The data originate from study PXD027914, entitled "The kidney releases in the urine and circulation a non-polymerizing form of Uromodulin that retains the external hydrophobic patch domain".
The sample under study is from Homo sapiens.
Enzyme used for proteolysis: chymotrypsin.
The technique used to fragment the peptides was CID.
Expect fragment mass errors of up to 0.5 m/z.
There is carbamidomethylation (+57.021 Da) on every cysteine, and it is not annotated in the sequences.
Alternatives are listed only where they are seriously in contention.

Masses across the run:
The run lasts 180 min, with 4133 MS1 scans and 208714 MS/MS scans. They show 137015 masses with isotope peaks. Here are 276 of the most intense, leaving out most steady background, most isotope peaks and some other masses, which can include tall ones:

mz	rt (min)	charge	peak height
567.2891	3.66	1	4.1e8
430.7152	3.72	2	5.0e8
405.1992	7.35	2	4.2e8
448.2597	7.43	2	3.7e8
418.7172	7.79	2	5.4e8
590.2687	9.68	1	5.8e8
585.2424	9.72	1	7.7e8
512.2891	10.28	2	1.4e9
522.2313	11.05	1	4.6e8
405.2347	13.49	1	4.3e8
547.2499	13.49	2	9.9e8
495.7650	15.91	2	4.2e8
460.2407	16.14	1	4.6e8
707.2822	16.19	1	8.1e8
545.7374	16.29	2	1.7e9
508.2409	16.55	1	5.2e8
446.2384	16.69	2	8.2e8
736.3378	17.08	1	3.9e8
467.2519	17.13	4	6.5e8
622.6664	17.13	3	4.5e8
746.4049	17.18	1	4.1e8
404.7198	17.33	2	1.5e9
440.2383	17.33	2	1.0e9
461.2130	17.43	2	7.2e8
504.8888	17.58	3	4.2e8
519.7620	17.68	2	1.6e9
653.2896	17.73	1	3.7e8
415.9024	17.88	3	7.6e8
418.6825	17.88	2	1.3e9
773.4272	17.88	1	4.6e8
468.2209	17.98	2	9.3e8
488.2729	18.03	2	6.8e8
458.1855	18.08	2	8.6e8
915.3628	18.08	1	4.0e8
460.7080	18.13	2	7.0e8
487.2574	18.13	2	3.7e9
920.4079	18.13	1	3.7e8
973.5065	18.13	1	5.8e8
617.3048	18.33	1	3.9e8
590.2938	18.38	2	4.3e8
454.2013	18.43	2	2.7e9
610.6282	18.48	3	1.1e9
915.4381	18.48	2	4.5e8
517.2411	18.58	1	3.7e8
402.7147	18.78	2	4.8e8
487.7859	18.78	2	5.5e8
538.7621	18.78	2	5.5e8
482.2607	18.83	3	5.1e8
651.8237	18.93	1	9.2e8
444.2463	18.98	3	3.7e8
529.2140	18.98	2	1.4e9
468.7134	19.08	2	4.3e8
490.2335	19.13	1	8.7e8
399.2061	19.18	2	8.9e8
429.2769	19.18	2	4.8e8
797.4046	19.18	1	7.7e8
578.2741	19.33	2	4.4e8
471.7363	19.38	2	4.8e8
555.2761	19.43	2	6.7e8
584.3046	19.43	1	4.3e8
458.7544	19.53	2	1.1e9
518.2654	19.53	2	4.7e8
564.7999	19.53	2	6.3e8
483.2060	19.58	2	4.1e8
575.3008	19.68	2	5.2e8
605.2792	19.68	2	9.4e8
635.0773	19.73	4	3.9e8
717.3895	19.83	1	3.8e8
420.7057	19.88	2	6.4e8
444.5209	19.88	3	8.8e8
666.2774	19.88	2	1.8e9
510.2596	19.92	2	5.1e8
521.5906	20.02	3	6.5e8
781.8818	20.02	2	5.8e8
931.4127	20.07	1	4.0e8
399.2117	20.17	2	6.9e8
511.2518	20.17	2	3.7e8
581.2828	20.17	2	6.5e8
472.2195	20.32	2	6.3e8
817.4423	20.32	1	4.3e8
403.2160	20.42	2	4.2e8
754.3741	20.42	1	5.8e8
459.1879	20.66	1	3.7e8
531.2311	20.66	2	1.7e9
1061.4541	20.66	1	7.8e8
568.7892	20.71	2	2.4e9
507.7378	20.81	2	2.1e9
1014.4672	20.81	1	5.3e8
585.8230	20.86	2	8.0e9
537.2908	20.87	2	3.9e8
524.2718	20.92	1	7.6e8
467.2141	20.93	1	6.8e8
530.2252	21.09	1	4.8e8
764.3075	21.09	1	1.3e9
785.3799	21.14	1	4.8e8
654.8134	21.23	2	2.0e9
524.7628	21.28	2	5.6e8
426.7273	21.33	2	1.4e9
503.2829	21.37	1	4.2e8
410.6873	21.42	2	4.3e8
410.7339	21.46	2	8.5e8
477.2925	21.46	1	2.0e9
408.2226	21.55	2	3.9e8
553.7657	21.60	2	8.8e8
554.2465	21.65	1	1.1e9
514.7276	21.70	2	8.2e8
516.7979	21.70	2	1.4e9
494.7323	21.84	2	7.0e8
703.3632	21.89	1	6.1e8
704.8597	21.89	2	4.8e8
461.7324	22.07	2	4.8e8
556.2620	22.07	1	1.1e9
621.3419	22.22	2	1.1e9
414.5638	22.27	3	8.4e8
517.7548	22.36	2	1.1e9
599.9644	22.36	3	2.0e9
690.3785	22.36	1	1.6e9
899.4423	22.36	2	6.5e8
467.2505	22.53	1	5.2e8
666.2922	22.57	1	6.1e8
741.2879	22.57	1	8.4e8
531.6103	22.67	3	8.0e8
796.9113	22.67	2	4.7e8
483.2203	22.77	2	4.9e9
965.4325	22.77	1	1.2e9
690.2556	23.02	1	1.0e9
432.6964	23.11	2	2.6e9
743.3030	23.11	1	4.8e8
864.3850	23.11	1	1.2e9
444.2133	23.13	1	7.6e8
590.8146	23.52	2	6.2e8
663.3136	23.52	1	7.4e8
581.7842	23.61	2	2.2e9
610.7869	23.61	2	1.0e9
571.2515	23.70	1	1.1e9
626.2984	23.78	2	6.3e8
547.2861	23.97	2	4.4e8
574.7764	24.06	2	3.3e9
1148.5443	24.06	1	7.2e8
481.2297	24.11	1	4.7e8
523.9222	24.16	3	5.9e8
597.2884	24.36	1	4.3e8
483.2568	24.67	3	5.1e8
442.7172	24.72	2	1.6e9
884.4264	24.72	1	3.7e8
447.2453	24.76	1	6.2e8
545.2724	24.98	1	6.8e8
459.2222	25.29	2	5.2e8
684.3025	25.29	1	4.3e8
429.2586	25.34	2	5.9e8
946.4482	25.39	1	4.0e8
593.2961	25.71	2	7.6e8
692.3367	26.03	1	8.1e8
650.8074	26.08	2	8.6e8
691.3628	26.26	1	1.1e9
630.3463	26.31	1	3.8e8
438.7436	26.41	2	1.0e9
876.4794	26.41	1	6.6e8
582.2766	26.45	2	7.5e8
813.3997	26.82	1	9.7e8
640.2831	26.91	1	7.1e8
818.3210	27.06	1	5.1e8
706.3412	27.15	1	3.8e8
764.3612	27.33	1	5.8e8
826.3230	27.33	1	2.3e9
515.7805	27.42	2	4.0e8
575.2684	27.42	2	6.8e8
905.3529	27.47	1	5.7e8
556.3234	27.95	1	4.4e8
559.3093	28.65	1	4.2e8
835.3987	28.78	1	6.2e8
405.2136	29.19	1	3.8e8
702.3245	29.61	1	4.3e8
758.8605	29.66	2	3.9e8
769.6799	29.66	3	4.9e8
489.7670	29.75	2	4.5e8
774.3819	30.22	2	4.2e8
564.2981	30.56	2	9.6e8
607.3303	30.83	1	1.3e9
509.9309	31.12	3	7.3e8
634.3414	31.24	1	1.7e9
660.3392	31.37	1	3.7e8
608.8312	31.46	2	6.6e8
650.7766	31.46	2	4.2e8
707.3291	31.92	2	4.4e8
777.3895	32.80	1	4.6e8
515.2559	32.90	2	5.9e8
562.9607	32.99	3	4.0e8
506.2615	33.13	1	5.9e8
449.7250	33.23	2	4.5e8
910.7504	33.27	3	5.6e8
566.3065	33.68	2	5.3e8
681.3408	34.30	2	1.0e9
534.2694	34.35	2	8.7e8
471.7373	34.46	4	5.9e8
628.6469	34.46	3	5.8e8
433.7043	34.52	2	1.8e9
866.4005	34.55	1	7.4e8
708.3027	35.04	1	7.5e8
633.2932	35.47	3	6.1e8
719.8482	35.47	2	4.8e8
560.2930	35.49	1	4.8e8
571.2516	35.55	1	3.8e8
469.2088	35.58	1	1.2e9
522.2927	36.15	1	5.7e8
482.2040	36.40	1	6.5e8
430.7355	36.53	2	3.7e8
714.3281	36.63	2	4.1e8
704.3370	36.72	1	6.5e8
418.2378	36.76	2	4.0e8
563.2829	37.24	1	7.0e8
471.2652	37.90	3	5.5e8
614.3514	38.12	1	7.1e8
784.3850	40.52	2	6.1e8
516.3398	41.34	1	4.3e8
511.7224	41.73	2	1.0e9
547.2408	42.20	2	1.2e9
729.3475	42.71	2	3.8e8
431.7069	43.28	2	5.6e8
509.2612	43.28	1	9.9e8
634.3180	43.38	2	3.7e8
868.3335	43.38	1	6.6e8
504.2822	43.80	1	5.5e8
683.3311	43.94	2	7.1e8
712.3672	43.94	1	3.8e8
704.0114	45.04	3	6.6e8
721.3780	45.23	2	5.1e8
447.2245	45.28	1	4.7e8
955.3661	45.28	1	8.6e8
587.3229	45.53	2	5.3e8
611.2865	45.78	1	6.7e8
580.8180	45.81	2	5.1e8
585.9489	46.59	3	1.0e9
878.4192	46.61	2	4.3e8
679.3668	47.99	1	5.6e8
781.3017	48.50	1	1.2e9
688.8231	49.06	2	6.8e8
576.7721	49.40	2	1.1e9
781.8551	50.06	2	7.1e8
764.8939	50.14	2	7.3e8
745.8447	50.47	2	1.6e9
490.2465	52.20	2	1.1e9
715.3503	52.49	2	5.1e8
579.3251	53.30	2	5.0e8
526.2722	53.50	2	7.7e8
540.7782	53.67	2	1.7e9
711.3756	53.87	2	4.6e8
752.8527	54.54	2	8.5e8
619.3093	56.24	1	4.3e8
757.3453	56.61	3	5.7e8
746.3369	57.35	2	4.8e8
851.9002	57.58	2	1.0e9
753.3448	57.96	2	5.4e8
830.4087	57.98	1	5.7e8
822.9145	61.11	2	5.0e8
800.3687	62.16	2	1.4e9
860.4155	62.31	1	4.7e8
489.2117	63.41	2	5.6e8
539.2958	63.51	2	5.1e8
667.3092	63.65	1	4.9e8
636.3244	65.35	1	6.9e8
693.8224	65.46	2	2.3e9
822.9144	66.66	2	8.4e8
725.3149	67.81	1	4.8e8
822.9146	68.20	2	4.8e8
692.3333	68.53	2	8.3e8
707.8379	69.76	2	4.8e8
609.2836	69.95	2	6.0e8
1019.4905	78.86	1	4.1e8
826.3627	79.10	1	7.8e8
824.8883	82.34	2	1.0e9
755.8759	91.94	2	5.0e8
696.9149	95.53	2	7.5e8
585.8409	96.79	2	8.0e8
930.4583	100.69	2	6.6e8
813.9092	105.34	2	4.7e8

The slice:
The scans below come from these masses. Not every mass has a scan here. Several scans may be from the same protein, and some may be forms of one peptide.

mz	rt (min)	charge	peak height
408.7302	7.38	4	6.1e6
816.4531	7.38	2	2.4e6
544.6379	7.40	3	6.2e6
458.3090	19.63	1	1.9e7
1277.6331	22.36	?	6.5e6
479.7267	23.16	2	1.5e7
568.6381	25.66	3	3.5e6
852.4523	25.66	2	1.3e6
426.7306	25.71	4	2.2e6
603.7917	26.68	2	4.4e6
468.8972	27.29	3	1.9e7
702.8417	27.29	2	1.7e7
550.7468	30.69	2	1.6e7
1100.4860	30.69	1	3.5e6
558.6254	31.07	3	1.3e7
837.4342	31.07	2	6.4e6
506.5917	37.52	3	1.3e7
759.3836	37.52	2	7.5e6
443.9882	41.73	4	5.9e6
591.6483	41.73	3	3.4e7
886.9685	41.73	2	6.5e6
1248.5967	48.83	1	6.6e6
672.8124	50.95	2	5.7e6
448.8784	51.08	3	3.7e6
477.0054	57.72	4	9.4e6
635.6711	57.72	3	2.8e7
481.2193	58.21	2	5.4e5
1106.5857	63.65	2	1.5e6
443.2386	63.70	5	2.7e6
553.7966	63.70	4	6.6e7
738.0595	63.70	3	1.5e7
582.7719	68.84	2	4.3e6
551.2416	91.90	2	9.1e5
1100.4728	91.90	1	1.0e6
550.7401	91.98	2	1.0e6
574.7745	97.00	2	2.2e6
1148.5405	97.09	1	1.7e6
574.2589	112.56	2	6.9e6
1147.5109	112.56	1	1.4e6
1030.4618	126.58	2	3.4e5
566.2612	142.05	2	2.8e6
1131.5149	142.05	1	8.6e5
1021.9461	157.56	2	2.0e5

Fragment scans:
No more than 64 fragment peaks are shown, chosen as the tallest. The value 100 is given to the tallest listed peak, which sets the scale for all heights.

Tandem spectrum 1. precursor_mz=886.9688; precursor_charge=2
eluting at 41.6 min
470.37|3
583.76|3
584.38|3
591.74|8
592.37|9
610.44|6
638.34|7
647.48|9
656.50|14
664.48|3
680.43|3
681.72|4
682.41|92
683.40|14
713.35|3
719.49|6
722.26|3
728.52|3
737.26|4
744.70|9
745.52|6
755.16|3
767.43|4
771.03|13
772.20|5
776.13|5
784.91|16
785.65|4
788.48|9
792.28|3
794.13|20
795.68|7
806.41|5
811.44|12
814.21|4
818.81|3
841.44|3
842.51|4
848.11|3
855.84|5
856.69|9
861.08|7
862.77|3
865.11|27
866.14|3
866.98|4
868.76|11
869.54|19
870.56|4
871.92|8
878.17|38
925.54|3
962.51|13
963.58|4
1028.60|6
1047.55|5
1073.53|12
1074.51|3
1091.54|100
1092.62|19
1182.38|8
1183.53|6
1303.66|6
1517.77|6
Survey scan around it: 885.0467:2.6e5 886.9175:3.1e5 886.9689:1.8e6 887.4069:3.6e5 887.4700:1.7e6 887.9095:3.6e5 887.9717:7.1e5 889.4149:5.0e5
Top candidate: VRLTPDERSKEGSIW (confidence 0.99)
Source protein: Vesicular integral-membrane protein VIP36 (LMAN2, Q12907)
Fragment annotation: 1091.54 = y9 | 682.41 = b6 | 878.17 = parent-H2O^2 | 1092.62 = y9 isotope | 784.91 = b14^2 | 683.40 = b6 isotope | 656.50 = b11^2 | 962.51 = y8 | 1073.53 = y9-H2O | 811.44 = b7 | 788.48 = y7-H2O | 647.48 = b11-H2O^2 | 1517.77 = y13 | 1303.66 = y11 | 806.41 = y7 | 963.58 = y8 isotope | 664.48 = b6-H2O | 470.37 = b4

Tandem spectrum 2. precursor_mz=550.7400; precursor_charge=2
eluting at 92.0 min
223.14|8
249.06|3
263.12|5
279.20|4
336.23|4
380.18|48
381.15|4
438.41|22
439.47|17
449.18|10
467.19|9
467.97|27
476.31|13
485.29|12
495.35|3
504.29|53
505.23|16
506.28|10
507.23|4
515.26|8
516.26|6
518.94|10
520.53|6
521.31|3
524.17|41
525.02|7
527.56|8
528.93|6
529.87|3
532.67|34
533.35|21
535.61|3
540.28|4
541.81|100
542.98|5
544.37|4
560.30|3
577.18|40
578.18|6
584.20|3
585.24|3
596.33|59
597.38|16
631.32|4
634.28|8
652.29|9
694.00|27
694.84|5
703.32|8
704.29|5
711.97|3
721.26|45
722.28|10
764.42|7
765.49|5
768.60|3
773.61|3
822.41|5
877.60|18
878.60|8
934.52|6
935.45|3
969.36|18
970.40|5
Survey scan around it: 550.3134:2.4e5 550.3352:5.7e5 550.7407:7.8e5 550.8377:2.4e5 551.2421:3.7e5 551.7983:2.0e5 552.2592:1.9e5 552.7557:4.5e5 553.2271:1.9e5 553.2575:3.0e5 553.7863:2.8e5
Top candidate: WDFQGSTM[Oxidation]L (confidence 0.99)
Source protein: Vesicular integral-membrane protein VIP36 (LMAN2, Q12907)
Fragment annotation: 541.81 = parent-H2O^2 | 380.18 = y3 | 721.26 = b6 | 524.17 = y5 | 577.18 = b4 | 969.36 = b8 | 449.18 = b3 | 722.28 = b6 isotope | 652.29 = y6 | 467.19 = y4 | 703.32 = b6-H2O | 525.02 = y5 isotope | 578.18 = b4 isotope | 970.40 = b8 isotope | 822.41 = b7 | 279.20 = y2 | 381.15 = y3 isotope

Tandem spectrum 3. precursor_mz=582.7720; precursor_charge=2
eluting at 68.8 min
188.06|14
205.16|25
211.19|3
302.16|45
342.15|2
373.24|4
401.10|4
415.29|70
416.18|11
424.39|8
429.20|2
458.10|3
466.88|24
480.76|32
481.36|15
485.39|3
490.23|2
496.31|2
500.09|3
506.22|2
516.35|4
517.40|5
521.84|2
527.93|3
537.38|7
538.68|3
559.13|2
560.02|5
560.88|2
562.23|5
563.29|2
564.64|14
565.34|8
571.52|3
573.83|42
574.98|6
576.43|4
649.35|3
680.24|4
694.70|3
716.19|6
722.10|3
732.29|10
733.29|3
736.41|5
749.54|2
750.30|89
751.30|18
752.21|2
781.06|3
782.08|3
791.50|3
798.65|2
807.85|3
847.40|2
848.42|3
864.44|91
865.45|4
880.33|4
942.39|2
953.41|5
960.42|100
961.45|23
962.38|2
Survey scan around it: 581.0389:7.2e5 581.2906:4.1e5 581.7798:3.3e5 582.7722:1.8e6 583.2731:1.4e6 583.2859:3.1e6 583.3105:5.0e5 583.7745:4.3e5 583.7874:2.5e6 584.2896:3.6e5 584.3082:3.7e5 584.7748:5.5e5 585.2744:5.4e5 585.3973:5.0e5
Top candidate: QGVGSSSM[Oxidation]PLW (confidence 0.99)
Source protein: Vesicular integral-membrane protein VIP36 (LMAN2, Q12907)
Fragment annotation: 960.42 = b10 | 750.30 = b8 | 415.29 = y3 | 573.83 = parent-H2O^2 | 205.16 = y1 | 751.30 = b8 isotope | 416.18 = y3 isotope | 732.29 = b8-H2O | 736.41 = y6 | 562.23 = y4 | 516.35 = b6 | 880.33 = y8 | 649.35 = y5 | 429.20 = b5 | 847.40 = b9 | 942.39 = b10-H2O | 342.15 = b4

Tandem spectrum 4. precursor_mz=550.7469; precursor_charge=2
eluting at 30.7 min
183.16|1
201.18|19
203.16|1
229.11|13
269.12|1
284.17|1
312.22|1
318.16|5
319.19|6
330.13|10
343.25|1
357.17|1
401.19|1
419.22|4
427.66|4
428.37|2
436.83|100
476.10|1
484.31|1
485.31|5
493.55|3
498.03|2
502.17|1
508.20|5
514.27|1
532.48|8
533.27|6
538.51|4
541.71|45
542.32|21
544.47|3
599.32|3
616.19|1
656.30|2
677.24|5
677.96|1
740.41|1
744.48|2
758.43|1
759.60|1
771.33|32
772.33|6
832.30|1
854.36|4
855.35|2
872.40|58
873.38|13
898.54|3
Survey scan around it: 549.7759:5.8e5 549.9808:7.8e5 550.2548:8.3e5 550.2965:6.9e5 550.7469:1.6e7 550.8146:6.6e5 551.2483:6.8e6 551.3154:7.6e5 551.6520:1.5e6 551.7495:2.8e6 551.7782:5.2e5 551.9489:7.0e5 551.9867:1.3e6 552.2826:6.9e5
Top candidate: DITDGNSEHL (confidence 0.99)
Source protein: Vesicular integral-membrane protein VIP36 (LMAN2, Q12907)
Fragment annotation: 436.83 = y8^2 | 872.40 = y8 | 541.71 = parent-H2O^2 | 771.33 = y7 | 201.18 = a2 | 229.11 = b2 | 873.38 = y8 isotope | 330.13 = b3 | 772.33 = y7 isotope | 485.31 = y4 | 854.36 = y8-H2O | 427.66 = y8-H2O^2 | 656.30 = y6 | 832.30 = b8

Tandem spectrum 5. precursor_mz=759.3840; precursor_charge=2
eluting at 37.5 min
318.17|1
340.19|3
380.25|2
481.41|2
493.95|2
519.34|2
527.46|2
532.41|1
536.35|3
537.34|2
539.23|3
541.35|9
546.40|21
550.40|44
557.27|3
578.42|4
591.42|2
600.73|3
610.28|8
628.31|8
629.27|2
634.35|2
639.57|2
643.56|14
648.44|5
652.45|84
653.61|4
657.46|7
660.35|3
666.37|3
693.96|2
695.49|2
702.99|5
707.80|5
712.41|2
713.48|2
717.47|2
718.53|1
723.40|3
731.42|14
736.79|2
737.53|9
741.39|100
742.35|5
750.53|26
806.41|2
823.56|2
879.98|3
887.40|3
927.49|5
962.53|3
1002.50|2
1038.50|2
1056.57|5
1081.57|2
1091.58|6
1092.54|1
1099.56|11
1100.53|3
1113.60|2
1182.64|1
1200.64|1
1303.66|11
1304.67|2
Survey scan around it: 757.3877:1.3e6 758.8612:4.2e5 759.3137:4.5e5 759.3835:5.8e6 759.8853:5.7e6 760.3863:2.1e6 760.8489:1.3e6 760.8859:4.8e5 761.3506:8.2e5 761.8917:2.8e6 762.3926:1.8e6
Against scan 1, this peptide measures about 255.17 Da lighter. Recurring here: that scan's y8, y9 and y11.
Top candidate: LTPDERSKEGSIW (confidence 0.99)
Source protein: Vesicular integral-membrane protein VIP36 (LMAN2, Q12907)
Fragment annotation: 652.45 = y11^2 | 750.53 = parent-H2O^2 | 546.40 = y9^2 | 643.56 = y11-H2O^2 | 1303.66 = y11 | 1091.58 = y9 | 927.49 = b8 | 702.99 = y12^2 | 1056.57 = b9 | 962.53 = y8 | 591.42 = y5 | 1304.67 = y11 isotope | 1092.54 = y9 isotope

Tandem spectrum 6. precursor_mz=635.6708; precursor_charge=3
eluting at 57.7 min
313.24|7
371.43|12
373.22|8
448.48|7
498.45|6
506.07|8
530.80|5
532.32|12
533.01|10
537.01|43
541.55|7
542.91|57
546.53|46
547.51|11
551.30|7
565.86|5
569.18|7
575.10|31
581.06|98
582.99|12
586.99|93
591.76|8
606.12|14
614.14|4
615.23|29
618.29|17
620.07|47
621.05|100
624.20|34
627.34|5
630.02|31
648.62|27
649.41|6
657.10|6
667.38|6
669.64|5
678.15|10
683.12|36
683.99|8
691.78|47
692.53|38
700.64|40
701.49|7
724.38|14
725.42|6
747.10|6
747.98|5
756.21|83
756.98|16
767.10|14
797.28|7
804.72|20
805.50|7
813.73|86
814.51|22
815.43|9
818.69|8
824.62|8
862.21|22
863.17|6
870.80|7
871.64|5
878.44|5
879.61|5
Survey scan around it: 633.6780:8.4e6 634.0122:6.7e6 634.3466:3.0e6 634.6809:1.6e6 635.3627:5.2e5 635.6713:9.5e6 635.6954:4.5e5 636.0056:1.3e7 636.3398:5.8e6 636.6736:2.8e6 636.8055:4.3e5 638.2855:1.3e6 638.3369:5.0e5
Top candidate: TRDRLVPGPVFGSKDNF (confidence 0.99)
Source protein: Vesicular integral-membrane protein VIP36 (LMAN2, Q12907)
Fragment annotation: 813.73 = b15^2 | 756.21 = b14^2 | 542.91 = b15^3 | 620.07 = b11^2 | 691.78 = b13^2 | 546.53 = b10^2 | 630.02 = parent-H2O^3 | 648.62 = b12^2 | 804.72 = b15-H2O^2 | 724.38 = b6-NH3 | 767.10 = y14^2 | 371.43 = b6^2 | 582.99 = y11^2 | 824.62 = y15^2 | 373.22 = b3 | 725.42 = b6-NH3 isotope | 667.38 = y6

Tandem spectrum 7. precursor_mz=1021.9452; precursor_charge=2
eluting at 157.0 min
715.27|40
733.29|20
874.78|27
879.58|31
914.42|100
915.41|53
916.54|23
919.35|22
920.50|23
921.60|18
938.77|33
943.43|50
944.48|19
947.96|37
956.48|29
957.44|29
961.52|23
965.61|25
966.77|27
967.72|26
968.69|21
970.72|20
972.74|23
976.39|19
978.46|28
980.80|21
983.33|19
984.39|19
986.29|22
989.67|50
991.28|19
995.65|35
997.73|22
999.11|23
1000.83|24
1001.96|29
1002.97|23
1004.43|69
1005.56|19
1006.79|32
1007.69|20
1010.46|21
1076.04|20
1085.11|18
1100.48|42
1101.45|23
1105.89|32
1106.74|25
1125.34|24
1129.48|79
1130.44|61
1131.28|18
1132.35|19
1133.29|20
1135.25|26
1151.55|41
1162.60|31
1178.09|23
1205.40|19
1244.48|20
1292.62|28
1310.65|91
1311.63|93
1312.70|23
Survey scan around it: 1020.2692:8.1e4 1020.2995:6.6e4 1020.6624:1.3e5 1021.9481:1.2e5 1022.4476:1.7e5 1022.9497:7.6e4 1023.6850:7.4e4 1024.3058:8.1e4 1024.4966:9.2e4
Top candidate: [Gln->pyro-Glu]-QGVGSSSM[Oxidation]PLWDFQGSTM[Oxidation]L (confidence 0.60) or another sequence or form (confidence 0.40)
Source protein: Vesicular integral-membrane protein VIP36 (LMAN2, Q12907), if the peptide is right
Fragment annotation: 914.42 = y8 | 1311.63 = y11 isotope | 1310.65 = y11 | 1129.48 = b11 | 1130.44 = b11 isotope | 915.41 = y8 isotope | 943.43 = b10 | 1100.48 = y9 | 715.27 = b8-H2O | 1292.62 = y11-H2O | 1101.45 = y9 isotope | 1244.48 = b12 | 733.29 = b8 | 944.48 = b10 isotope

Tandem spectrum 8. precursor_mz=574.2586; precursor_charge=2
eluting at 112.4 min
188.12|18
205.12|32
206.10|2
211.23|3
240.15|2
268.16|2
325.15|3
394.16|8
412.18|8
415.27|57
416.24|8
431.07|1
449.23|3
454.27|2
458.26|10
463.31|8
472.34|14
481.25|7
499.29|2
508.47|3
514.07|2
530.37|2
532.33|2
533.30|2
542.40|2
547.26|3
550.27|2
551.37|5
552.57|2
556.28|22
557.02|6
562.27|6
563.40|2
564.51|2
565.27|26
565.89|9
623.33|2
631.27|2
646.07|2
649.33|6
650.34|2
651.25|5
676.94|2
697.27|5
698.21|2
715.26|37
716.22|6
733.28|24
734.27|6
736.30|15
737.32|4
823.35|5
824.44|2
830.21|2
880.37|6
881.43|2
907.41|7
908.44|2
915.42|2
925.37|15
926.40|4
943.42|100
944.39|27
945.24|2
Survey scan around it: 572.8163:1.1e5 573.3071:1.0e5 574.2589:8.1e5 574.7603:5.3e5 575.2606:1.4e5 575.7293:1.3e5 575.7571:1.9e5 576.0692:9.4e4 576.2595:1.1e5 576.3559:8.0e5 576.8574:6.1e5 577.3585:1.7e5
Against scan 3, the neutral mass is about 17.03 Da lighter. Recurring here: scan 3's y1, y3, y4, y5, y6 and y8. Moved by the same mass: scan 3's b4 to 325.15, b5 to 412.18, b8 to 733.28, b10 to 943.42.
Top candidate: [Gln->pyro-Glu]-QGVGSSSM[Oxidation]PLW (confidence 0.99)
Source protein: Vesicular integral-membrane protein VIP36 (LMAN2, Q12907)
Fragment annotation: 943.42 = b10 | 415.27 = y3 | 715.26 = b8-H2O | 205.12 = y1 | 944.39 = b10 isotope | 565.27 = parent-H2O^2 | 733.28 = b8 | 736.30 = y6 | 925.37 = b10-H2O | 416.24 = y3 isotope | 394.16 = b5-H2O | 412.18 = b5 | 481.25 = b6-H2O | 649.33 = y5 | 562.27 = y4 | 734.27 = b8 isotope | 880.37 = y8 | 823.35 = y7 | 737.32 = y6 isotope | 325.15 = b4 | 240.15 = a3 | 915.42 = a10 | 631.27 = y5-H2O | 650.34 = y5 isotope | 563.40 = y4 isotope | 881.43 = y8 isotope | 824.44 = y7 isotope

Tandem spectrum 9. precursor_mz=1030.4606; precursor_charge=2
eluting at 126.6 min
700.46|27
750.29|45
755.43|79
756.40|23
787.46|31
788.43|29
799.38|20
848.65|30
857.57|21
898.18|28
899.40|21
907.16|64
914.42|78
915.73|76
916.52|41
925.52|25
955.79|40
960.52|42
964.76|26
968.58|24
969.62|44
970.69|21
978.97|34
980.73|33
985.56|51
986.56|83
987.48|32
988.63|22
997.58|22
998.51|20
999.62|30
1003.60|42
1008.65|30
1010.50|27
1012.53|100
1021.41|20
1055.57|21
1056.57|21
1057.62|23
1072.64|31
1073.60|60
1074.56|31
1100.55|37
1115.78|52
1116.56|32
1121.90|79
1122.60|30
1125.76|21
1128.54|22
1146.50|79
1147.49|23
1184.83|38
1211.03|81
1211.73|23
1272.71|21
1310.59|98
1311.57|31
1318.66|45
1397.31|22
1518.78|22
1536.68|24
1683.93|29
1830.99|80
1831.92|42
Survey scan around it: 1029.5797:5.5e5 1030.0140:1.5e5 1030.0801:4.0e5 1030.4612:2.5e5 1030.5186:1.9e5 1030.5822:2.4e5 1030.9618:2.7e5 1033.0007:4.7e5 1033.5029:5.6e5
Against scan 3, this peptide measures about 895.38 Da heavier. Recurring here: that scan's b8 and b10. Moved by the same mass: scan 3's y1 to 1100.55 (y9 here), y3 to 1310.59 (y11 here).
Top candidate: QGVGSSSM[Oxidation]PLWDFQGSTM[Oxidation]L (confidence 0.90)
Source protein: Vesicular integral-membrane protein VIP36 (LMAN2, Q12907)
Fragment annotation: 1310.59 = y11 | 1146.50 = b11 | 914.42 = y8 | 750.29 = b8 | 960.52 = b10 | 1100.55 = y9 | 1311.57 = y11 isotope | 1536.68 = b14 | 1147.49 = b11 isotope | 1128.54 = b11-H2O | 799.38 = y7 | 1021.41 = parent-H2O^2

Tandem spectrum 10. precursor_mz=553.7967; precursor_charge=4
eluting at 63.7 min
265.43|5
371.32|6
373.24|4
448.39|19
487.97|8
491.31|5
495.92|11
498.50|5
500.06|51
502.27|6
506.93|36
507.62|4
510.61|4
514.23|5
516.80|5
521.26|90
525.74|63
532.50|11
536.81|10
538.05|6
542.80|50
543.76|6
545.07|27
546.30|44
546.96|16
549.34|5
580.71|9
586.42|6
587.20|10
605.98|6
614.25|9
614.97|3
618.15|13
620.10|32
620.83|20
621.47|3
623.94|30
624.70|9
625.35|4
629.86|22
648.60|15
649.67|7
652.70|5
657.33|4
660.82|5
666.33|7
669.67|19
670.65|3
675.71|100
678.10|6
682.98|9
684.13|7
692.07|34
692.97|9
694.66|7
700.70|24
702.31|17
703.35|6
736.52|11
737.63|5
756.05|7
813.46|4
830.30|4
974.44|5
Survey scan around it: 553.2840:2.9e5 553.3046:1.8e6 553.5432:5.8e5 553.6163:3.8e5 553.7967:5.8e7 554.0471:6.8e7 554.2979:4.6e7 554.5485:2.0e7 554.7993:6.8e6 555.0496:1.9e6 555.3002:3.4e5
Against scan 6, this peptide measures about 307.17 Da heavier. Recurring here: that scan's b3, b10^2, b11^2, b12^2, b13^2, b14^2 and b15^3. Moved by the same mass, divided by the ion's charge: scan 6's y6 to 974.44 (y9 here), y11^2 to 736.52 (y14^2 here).
Top candidate: TRDRLVPGPVFGSKDNFHGL (confidence 0.99)
Source protein: Vesicular integral-membrane protein VIP36 (LMAN2, Q12907)
Fragment annotation: 675.71 = b18^3 | 542.80 = b15^3 | 546.30 = b10^2 | 692.07 = b13^2 | 620.10 = b11^2 | 629.86 = b17^3 | 448.39 = b8^2 | 702.31 = y6 | 648.60 = b12^2 | 736.52 = y14^2 | 587.20 = y5 | 682.98 = b13-H2O^2 | 580.71 = b16^3 | 614.25 = y17^3 or a5 | 487.97 = y9^2 or b9-H2O^2 | 756.05 = b14^2 | 703.35 = y6 isotope | 974.44 = y9 | 373.24 = b3 | 625.35 = b5-NH3 | 830.30 = y7

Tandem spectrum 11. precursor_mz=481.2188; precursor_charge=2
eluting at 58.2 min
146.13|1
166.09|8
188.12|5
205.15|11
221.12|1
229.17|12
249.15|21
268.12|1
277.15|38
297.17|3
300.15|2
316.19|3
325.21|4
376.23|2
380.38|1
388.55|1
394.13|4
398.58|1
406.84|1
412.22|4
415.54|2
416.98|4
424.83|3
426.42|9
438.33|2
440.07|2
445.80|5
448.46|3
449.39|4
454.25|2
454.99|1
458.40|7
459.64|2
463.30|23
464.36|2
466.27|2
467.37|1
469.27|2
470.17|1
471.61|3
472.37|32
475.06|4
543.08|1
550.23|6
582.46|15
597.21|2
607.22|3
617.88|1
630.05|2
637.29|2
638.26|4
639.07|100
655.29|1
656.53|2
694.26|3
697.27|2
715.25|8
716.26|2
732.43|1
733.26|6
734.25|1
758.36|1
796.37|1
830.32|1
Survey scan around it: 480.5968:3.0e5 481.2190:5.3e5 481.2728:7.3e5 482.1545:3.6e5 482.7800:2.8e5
Against scan 8, the neutral mass is about 186.08 Da lighter. The peaks in common include that scan's b4, b5 and b8. Shifted by that mass: that scan's y3 to 229.17 (y2 here), y4 to 376.23 (y3 here), y5 to 463.30 (y4 here), y6 to 550.23 (y5 here), y7 to 637.29 (y6 here).
Top candidate: [Gln->pyro-Glu]-QGVGSSSM[Oxidation]PL (confidence 0.99)
Source protein: Vesicular integral-membrane protein VIP36 (LMAN2, Q12907)
Fragment annotation: 472.37 = parent-H2O^2 | 463.30 = y4 | 229.17 = y2 | 715.25 = b8-H2O | 550.23 = y5 | 733.26 = b8 | 394.13 = b5-H2O | 412.22 = b5 | 325.21 = b4 | 297.17 = a4 | 694.26 = y7 | 637.29 = y6 | 464.36 = y4 isotope | 376.23 = y3 | 734.25 = b8 isotope

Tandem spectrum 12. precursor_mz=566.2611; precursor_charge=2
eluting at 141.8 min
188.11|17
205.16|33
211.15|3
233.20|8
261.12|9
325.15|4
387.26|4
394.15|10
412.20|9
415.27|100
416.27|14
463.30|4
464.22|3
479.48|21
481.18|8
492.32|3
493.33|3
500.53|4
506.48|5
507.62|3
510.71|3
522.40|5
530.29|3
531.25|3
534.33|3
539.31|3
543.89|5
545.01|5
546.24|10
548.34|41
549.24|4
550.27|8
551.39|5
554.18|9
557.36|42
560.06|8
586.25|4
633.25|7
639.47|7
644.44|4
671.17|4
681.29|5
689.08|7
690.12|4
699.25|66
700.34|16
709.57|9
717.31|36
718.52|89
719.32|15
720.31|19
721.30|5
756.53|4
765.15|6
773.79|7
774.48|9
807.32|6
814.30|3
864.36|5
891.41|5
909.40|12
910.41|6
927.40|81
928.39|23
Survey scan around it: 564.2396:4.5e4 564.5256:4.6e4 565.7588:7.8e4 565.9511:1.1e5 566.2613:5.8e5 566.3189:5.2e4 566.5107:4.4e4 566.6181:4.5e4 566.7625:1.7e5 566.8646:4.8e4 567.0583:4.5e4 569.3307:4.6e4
Relative to scan 8, the neutral mass is about 15.99 Da lighter. Shared peaks include that scan's b4, b5, y1 and y3. Shifted by that mass: that scan's b8 to 717.31, b10 to 927.40, y4 to 546.24, y5 to 633.25, y6 to 720.31.
Top candidate: [Gln->pyro-Glu]-QGVGSSSMPLW (confidence 0.99)
Source protein: Vesicular integral-membrane protein VIP36 (LMAN2, Q12907)
Fragment annotation: 415.27 = y3 | 927.40 = b10 | 699.25 = b8-H2O | 557.36 = parent-H2O^2 | 717.31 = b8 | 205.16 = y1 | 928.39 = b10 isotope | 720.31 = y6 | 188.11 = y1-NH3 | 700.34 = b8-H2O isotope | 416.27 = y3 isotope | 909.40 = b10-H2O | 546.24 = y4 | 394.15 = b5-H2O | 412.20 = b5 | 481.18 = b6-H2O | 633.25 = y5 | 807.32 = y7 | 721.30 = y6 isotope | 864.36 = y8 | 325.15 = b4 | 586.25 = b7 | 814.30 = b9

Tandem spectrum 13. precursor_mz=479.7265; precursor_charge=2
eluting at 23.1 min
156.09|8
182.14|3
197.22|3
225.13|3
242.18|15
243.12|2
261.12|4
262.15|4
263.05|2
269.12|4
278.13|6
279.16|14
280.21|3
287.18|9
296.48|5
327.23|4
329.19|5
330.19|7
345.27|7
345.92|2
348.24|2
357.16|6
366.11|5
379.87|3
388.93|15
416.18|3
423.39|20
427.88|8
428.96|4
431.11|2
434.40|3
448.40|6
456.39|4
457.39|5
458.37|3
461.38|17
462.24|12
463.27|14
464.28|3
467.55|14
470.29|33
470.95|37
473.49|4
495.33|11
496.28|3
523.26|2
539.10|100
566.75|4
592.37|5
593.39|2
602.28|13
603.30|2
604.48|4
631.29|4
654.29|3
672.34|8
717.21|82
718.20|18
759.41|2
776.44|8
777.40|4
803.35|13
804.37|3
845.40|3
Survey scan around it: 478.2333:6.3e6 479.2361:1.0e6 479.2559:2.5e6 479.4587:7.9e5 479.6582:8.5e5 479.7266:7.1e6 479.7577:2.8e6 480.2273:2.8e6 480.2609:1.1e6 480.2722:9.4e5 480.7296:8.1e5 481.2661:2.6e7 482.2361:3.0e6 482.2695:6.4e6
Top candidate: LKDWEMH (confidence 0.99)
Source protein: Vesicular integral-membrane protein VIP36 (LMAN2, Q12907)
Fragment annotation: 717.21 = y5 | 470.95 = parent-H2O^2 | 423.39 = y6^2 | 718.20 = y5 isotope | 242.18 = b2 | 803.35 = b6 | 602.28 = y4 | 287.18 = y2 | 672.34 = b5 | 156.09 = y1 | 357.16 = b3 | 329.19 = a3 | 269.12 = y2-H2O | 416.18 = y3 | 804.37 = b6 isotope | 225.13 = b2-NH3 | 845.40 = y6 | 654.29 = b5-H2O | 603.30 = y4 isotope

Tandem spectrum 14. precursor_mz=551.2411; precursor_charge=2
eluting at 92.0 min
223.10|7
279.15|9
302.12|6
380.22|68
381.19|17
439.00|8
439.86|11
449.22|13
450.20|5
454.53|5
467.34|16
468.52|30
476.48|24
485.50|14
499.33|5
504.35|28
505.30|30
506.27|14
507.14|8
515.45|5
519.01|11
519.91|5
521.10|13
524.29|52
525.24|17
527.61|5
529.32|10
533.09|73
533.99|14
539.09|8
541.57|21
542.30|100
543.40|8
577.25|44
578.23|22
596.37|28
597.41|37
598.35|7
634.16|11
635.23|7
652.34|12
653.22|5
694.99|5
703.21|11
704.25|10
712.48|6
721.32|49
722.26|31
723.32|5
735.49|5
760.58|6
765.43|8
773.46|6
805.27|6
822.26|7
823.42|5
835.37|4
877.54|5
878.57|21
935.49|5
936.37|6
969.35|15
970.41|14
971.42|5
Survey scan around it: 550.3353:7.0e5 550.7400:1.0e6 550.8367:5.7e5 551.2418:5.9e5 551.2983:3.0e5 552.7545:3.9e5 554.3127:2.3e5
Top candidate: WDFQGSTM[Oxidation]L with an M+1 precursor (confidence 0.99)
Source protein: Vesicular integral-membrane protein VIP36 (LMAN2, Q12907)
Fragment annotation: 380.22 = y3 | 524.29 = y5 | 721.32 = b6 | 577.25 = b4 | 578.23 = b4 isotope | 541.57 = parent-H2O^2 | 525.24 = y5 isotope | 381.19 = y3 isotope | 467.34 = y4 | 969.35 = b8 | 449.22 = b3 | 652.34 = y6 | 703.21 = b6-H2O | 279.15 = y2 | 822.26 = b7 | 805.27 = b7-NH3 | 302.12 = b2 | 450.20 = b3 isotope | 653.22 = y6 isotope

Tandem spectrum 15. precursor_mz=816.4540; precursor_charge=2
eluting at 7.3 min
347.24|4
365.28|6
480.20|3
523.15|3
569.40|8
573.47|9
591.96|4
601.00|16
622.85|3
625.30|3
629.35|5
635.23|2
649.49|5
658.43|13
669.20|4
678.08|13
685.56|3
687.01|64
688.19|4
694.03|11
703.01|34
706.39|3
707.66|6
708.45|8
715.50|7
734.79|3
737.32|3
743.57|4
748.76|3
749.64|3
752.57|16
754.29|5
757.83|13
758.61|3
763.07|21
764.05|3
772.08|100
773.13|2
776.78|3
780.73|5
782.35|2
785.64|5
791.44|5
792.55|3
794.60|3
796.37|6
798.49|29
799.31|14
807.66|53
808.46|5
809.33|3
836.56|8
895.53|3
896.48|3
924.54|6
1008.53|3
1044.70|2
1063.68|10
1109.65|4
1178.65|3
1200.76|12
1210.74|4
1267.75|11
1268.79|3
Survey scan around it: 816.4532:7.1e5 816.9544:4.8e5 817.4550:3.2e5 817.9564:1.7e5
Top candidate: KVHGTGKKNLHGDGIA (confidence 0.99)
Source protein: Vesicular integral-membrane protein VIP36 (LMAN2, Q12907)
Fragment annotation: 772.08 = b15^2 | 687.01 = b13^2 | 807.66 = parent-H2O^2 | 703.01 = y14^2 | 763.07 = b15-H2O^2 | 601.00 = b11^2 | 752.57 = y15^2 | 678.08 = b13-H2O^2 | 1200.76 = b11 | 1267.75 = y13 | 694.03 = y14-H2O^2 | 1063.68 = b10 | 836.56 = b8 | 569.40 = y6 | 708.45 = b7 | 924.54 = y9 | 365.28 = b3 | 796.37 = y8 | 347.24 = b3-H2O | 1210.74 = y12 | 1109.65 = y11 | 1268.79 = y13 isotope

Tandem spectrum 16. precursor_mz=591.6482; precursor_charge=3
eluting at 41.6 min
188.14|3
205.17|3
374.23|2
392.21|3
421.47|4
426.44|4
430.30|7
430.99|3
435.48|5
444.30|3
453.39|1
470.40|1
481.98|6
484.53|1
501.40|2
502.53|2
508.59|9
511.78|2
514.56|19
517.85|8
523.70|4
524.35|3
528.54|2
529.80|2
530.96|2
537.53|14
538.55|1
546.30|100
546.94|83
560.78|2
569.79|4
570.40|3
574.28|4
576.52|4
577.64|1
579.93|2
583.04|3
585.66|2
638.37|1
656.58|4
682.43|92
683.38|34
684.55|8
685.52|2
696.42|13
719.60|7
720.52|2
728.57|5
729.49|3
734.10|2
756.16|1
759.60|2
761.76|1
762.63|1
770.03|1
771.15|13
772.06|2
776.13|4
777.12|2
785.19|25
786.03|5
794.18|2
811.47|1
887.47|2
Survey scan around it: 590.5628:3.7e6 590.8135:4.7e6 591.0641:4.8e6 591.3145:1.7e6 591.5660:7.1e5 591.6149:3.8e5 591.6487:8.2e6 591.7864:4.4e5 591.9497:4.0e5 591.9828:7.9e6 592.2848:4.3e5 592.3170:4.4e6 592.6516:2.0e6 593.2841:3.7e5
The same neutral mass as scan 1, at another charge and at about the same time. Recurring here: scan 1's b6, b11^2 and b14^2.
Top candidate: VRLTPDERSKEGSIW (confidence 0.99)
Source protein: Vesicular integral-membrane protein VIP36 (LMAN2, Q12907)
Fragment annotation: 546.30 = y9^2 | 682.43 = b6 | 683.38 = b6 isotope | 785.19 = b14^2 | 537.53 = y9-H2O^2 | 481.98 = y8^2 | 728.57 = b13^2 | 656.58 = b11^2 | 444.30 = y4-H2O | 205.17 = y1 | 759.60 = y13^2

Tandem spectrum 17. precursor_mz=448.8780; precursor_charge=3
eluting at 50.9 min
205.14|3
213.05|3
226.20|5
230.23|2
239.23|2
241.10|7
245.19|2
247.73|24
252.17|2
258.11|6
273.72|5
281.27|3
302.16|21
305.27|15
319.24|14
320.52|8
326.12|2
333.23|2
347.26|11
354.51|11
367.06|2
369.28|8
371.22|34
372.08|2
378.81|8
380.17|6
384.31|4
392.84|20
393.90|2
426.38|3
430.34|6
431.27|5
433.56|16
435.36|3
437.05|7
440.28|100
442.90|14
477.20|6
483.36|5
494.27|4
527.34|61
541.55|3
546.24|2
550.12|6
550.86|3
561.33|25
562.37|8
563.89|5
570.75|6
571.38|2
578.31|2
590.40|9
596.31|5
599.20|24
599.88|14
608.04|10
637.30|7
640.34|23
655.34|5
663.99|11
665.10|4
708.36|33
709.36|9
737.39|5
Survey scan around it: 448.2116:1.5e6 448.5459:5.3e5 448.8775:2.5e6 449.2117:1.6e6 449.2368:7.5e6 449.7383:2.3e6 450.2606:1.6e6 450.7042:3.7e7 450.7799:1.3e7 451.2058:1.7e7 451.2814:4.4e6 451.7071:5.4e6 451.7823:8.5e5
Top candidate: NHQPCFLKDW (confidence 0.99)
Source protein: Vesicular integral-membrane protein VIP36 (LMAN2, Q12907)
Fragment annotation: 440.28 = b7-H2O^2 | 708.36 = y5 | 561.33 = y4 | 302.16 = y2-H2O | 392.84 = b6^2 | 319.24 = b5^2 | 442.90 = parent-H2O^3 | 354.51 = y5^2 | 709.36 = y5 isotope | 562.37 = y4 isotope | 637.30 = b5 | 380.17 = b3 | 477.20 = b4 | 483.36 = y7^2 | 205.14 = y1 | 252.17 = b2

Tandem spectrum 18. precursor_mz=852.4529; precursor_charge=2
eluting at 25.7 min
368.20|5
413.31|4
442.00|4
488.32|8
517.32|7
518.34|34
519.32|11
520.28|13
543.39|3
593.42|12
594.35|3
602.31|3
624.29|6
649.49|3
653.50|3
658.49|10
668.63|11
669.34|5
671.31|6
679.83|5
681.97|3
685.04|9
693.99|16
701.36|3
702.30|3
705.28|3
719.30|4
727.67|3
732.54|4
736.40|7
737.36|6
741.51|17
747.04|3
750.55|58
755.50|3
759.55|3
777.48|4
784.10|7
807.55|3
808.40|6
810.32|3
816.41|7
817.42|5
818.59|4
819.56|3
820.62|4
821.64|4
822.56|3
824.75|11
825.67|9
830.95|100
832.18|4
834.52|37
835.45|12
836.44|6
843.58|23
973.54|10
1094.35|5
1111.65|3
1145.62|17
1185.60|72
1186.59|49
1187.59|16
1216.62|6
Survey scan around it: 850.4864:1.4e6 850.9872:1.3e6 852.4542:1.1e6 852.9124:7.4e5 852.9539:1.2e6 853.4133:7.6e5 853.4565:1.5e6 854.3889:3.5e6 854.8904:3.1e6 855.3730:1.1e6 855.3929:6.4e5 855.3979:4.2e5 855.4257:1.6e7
Top candidate: HGTGKKNLHGDGIALW (confidence 0.99)
Source protein: Vesicular integral-membrane protein VIP36 (LMAN2, Q12907)
Fragment annotation: 1185.60 = b12-NH3 | 750.55 = b15^2 | 1186.59 = b12-NH3 isotope | 843.58 = parent-H2O^2 | 1145.62 = b11 | 693.99 = b14^2 | 658.49 = b13^2 | 973.54 = b9

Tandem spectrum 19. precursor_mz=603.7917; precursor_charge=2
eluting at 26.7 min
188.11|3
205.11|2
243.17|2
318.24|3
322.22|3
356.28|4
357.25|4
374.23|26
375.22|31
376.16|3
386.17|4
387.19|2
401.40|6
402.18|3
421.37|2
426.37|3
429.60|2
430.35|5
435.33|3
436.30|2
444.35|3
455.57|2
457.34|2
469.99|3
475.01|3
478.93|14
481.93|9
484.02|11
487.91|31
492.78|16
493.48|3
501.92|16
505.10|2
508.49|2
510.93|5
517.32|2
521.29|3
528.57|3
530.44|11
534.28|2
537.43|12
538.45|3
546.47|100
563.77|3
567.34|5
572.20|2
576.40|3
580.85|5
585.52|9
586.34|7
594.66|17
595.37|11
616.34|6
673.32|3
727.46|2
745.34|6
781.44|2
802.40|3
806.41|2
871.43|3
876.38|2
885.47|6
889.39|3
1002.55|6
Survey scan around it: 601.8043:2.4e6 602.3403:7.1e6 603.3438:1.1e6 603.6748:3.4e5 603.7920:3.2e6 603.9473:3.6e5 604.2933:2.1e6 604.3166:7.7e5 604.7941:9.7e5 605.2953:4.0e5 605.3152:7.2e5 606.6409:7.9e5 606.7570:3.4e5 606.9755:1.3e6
Against scan 5, this peptide measures about 311.18 Da lighter. The peaks in common include that scan's y9^2. Shifted by that mass: scan 5's b8 to 616.34 (b5 here), b9 to 745.34 (b6 here).
Top candidate: DERSKEGSIW (confidence 0.99)
Source protein: Vesicular integral-membrane protein VIP36 (LMAN2, Q12907)
Fragment annotation: 546.47 = y9^2 | 594.66 = parent-H2O^2 | 501.92 = b9^2 | 492.78 = b9-H2O^2 | 537.43 = y9-H2O^2 | 481.93 = y8^2 | 616.34 = b5 | 1002.55 = b9 | 745.34 = b6 | 802.40 = b7 | 318.24 = y2 | 871.43 = b8-H2O | 889.39 = b8 | 205.11 = y1 | 727.46 = b6-H2O | 806.41 = y7

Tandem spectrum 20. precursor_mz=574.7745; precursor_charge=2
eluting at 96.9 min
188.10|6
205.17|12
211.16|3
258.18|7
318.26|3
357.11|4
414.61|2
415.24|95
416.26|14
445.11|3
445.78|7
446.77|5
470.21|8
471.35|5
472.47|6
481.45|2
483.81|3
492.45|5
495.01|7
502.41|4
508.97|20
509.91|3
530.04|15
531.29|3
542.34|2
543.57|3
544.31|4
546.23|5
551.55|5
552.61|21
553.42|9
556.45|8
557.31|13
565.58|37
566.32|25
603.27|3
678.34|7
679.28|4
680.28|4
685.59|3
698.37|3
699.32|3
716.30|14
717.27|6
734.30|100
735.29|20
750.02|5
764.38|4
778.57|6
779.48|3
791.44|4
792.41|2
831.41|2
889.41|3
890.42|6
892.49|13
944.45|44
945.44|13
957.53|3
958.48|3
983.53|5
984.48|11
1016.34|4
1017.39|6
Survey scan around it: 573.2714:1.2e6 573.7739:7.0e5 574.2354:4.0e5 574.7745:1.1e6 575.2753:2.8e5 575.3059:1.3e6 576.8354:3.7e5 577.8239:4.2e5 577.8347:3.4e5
Relative to scan 3, this peptide measures about 16.00 Da lighter. Recurring here: scan 3's y1 and y3. Moved by the same mass: scan 3's b8 to 734.30, b9 to 831.41, b10 to 944.45, y4 to 546.23.
Top candidate: QGVGSSSMPLW (confidence 0.90)
Source protein: Vesicular integral-membrane protein VIP36 (LMAN2, Q12907)
Fragment annotation: 734.30 = b8 | 415.24 = y3 | 944.45 = b10 | 565.58 = parent-H2O^2 | 735.29 = b8 isotope | 416.26 = y3 isotope | 716.30 = b8-H2O | 945.44 = b10 isotope | 205.17 = y1 | 546.23 = y4 | 603.27 = b7 | 318.26 = y2 | 831.41 = b9

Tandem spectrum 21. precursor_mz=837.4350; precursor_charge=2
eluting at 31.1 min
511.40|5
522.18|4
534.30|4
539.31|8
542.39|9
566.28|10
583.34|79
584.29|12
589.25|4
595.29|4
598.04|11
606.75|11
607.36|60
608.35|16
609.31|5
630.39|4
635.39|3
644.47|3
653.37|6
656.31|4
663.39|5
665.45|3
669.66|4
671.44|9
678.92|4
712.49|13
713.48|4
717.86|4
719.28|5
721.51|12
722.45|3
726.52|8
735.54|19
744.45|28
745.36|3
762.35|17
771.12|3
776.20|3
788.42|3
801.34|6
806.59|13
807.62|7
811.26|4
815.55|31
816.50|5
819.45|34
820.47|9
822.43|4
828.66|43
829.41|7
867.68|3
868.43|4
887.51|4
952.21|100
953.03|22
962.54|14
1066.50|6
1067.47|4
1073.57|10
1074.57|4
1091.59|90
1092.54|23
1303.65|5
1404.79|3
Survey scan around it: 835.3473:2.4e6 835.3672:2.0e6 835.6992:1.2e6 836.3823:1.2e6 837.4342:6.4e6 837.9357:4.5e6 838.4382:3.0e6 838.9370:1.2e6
Against scan 1, this peptide measures about 99.07 Da lighter. The peaks in common include that scan's y7, y8, y9 and y11. Shifted by that mass, divided by the ion's charge: scan 1's b6 to 583.34 (b5 here), b7 to 712.49 (b6 here), b14^2 to 735.54 (b13^2 here).
Top candidate: RLTPDERSKEGSIW (confidence 0.99)
Source protein: Vesicular integral-membrane protein VIP36 (LMAN2, Q12907)
Fragment annotation: 1091.59 = y9 | 583.34 = b5 | 828.66 = parent-H2O^2 | 1092.54 = y9 isotope | 735.54 = b13^2 | 962.54 = y8 | 806.59 = y7 | 712.49 = b6 | 584.29 = b5 isotope | 1073.57 = y9-H2O | 566.28 = b5-NH3 | 542.39 = b9^2 | 807.62 = y7 isotope | 1066.50 = b9-NH3 | 719.28 = y6 | 1303.65 = y11 | 713.48 = b6 isotope | 1067.47 = b9-NH3 isotope | 868.43 = b7 | 788.42 = y7-H2O | 1404.79 = y12

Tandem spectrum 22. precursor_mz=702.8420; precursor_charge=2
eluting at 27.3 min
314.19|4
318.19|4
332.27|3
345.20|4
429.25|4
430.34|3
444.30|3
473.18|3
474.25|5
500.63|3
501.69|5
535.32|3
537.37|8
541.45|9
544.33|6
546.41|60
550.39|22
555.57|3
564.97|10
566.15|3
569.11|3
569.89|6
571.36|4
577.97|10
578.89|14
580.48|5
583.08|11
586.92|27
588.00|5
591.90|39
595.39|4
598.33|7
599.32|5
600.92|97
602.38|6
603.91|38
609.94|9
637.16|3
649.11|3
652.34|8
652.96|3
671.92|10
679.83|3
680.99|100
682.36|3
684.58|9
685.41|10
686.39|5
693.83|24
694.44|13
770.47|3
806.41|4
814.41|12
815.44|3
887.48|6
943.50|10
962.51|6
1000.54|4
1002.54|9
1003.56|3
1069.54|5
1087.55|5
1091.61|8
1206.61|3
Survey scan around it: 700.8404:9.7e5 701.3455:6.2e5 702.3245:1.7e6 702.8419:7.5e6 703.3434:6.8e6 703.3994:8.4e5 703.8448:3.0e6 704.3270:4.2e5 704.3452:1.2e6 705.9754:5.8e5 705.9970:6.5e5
Relative to scan 5, the neutral mass is about 113.08 Da lighter. The peaks in common include that scan's y8, y9, y9^2 and y11^2. Moved by the same mass: scan 5's b8 to 814.41 (b7 here), b9 to 943.50 (b8 here).
Top candidate: TPDERSKEGSIW (confidence 0.99)
Source protein: Vesicular integral-membrane protein VIP36 (LMAN2, Q12907)
Fragment annotation: 600.92 = b11^2 | 546.41 = y9^2 | 603.91 = y10^2 | 693.83 = parent-H2O^2 | 814.41 = b7 | 943.50 = b8 | 537.37 = y9-H2O^2 | 1091.61 = y9 | 652.34 = y11^2 | 962.51 = y8 | 1069.54 = b10-H2O | 1087.55 = b10 | 806.41 = y7 | 318.19 = y2 | 1000.54 = b9 | 314.19 = b3 | 571.36 = a5 | 815.44 = b7 isotope | 444.30 = y4-H2O | 1206.61 = y10

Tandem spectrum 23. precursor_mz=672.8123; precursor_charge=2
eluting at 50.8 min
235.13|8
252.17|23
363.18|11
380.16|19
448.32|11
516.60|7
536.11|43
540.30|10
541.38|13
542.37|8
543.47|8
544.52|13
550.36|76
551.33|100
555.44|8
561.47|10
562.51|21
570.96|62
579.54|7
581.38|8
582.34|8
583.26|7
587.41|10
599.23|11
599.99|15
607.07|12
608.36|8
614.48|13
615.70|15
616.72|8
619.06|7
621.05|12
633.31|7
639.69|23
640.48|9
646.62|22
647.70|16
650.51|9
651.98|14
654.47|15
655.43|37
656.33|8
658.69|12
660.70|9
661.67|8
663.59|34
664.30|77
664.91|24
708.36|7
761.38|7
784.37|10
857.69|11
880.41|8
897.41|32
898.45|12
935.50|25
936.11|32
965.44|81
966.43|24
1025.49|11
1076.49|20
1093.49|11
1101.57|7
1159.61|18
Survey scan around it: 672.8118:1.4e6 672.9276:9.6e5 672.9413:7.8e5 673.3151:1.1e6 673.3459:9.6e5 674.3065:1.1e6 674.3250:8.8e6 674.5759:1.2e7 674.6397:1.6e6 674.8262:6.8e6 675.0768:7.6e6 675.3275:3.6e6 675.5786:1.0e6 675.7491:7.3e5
Same neutral mass as scan 17, in a different charge state and at about the same time. The peaks in common include that scan's b2, b3, y4 and y5.
Top candidate: NHQPCFLKDW (confidence 0.99)
Source protein: Vesicular integral-membrane protein VIP36 (LMAN2, Q12907)
Fragment annotation: 965.44 = y7 | 570.96 = b9^2 | 663.59 = parent-H2O^2 | 897.41 = b7 | 966.43 = y7 isotope | 252.17 = b2 | 1076.49 = y8-NH3 | 380.16 = b3 | 615.70 = y9^2 | 898.45 = b7 isotope | 1025.49 = b8 | 448.32 = y3 | 1093.49 = y8 | 363.18 = b3-NH3 | 561.47 = y4 | 784.37 = b6 | 880.41 = b7-NH3 | 543.47 = y4-H2O | 235.13 = b2-NH3 | 619.06 = b5-H2O | 708.36 = y5

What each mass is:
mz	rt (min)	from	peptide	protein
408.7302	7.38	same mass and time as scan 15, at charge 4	KVHGTGKKNLHGDGIA	LMAN2
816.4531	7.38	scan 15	KVHGTGKKNLHGDGIA	LMAN2
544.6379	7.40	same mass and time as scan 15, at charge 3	KVHGTGKKNLHGDGIA	LMAN2
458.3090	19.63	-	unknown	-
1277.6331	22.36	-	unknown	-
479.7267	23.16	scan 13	LKDWEMH	LMAN2
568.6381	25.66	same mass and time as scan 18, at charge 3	HGTGKKNLHGDGIALW	LMAN2
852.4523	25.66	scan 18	HGTGKKNLHGDGIALW	LMAN2
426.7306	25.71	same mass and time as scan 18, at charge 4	HGTGKKNLHGDGIALW	LMAN2
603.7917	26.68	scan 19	DERSKEGSIW	LMAN2
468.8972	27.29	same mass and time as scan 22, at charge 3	TPDERSKEGSIW	LMAN2
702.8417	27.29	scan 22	TPDERSKEGSIW	LMAN2
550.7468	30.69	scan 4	DITDGNSEHL	LMAN2
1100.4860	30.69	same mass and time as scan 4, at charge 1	DITDGNSEHL	LMAN2
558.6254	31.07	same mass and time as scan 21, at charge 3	RLTPDERSKEGSIW	LMAN2
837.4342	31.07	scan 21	RLTPDERSKEGSIW	LMAN2
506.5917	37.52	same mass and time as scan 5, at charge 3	LTPDERSKEGSIW	LMAN2
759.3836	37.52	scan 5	LTPDERSKEGSIW	LMAN2
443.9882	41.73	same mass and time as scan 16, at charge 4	VRLTPDERSKEGSIW	LMAN2
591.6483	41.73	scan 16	VRLTPDERSKEGSIW	LMAN2
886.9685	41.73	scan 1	VRLTPDERSKEGSIW	LMAN2
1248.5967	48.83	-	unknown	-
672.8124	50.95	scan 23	NHQPCFLKDW	LMAN2
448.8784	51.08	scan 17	NHQPCFLKDW	LMAN2
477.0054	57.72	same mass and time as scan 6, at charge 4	TRDRLVPGPVFGSKDNF	LMAN2
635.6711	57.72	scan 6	TRDRLVPGPVFGSKDNF	LMAN2
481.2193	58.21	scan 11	[Gln->pyro-Glu]-QGVGSSSM[Oxidation]PL	LMAN2
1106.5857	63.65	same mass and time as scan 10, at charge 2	TRDRLVPGPVFGSKDNFHGL	LMAN2
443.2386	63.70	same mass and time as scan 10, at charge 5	TRDRLVPGPVFGSKDNFHGL	LMAN2
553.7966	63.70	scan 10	TRDRLVPGPVFGSKDNFHGL	LMAN2
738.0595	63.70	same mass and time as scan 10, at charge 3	TRDRLVPGPVFGSKDNFHGL	LMAN2
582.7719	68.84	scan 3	QGVGSSSM[Oxidation]PLW	LMAN2
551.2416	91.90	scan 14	WDFQGSTM[Oxidation]L with an M+1 precursor	LMAN2
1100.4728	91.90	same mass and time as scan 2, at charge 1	WDFQGSTM[Oxidation]L	LMAN2
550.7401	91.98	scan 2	WDFQGSTM[Oxidation]L	LMAN2
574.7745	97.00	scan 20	QGVGSSSMPLW	LMAN2
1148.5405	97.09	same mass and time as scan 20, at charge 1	QGVGSSSMPLW	LMAN2
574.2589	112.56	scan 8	[Gln->pyro-Glu]-QGVGSSSM[Oxidation]PLW	LMAN2
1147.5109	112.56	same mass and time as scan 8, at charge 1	[Gln->pyro-Glu]-QGVGSSSM[Oxidation]PLW	LMAN2
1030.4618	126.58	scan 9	QGVGSSSM[Oxidation]PLWDFQGSTM[Oxidation]L	LMAN2
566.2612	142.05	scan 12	[Gln->pyro-Glu]-QGVGSSSMPLW	LMAN2
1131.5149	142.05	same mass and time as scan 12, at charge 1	[Gln->pyro-Glu]-QGVGSSSMPLW	LMAN2
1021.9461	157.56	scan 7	[Gln->pyro-Glu]-QGVGSSSM[Oxidation]PLWDFQGSTM[Oxidation]L (uncertain)	LMAN2, if the peptide is right

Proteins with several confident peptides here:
- Scans 1, 2, 3, 4, 5, 6, 8, 9, 10, 11, 12, 13, 14, 15, 16, 17, 18, 19, 20, 21, 22 and 23: 16 peptides of Vesicular integral-membrane protein VIP36 (LMAN2, Q12907). These scans cover residues 45-54, 65-83, 88-115, 119-136 and 138-157 of its 356 residues. Scan 7 may belong here too.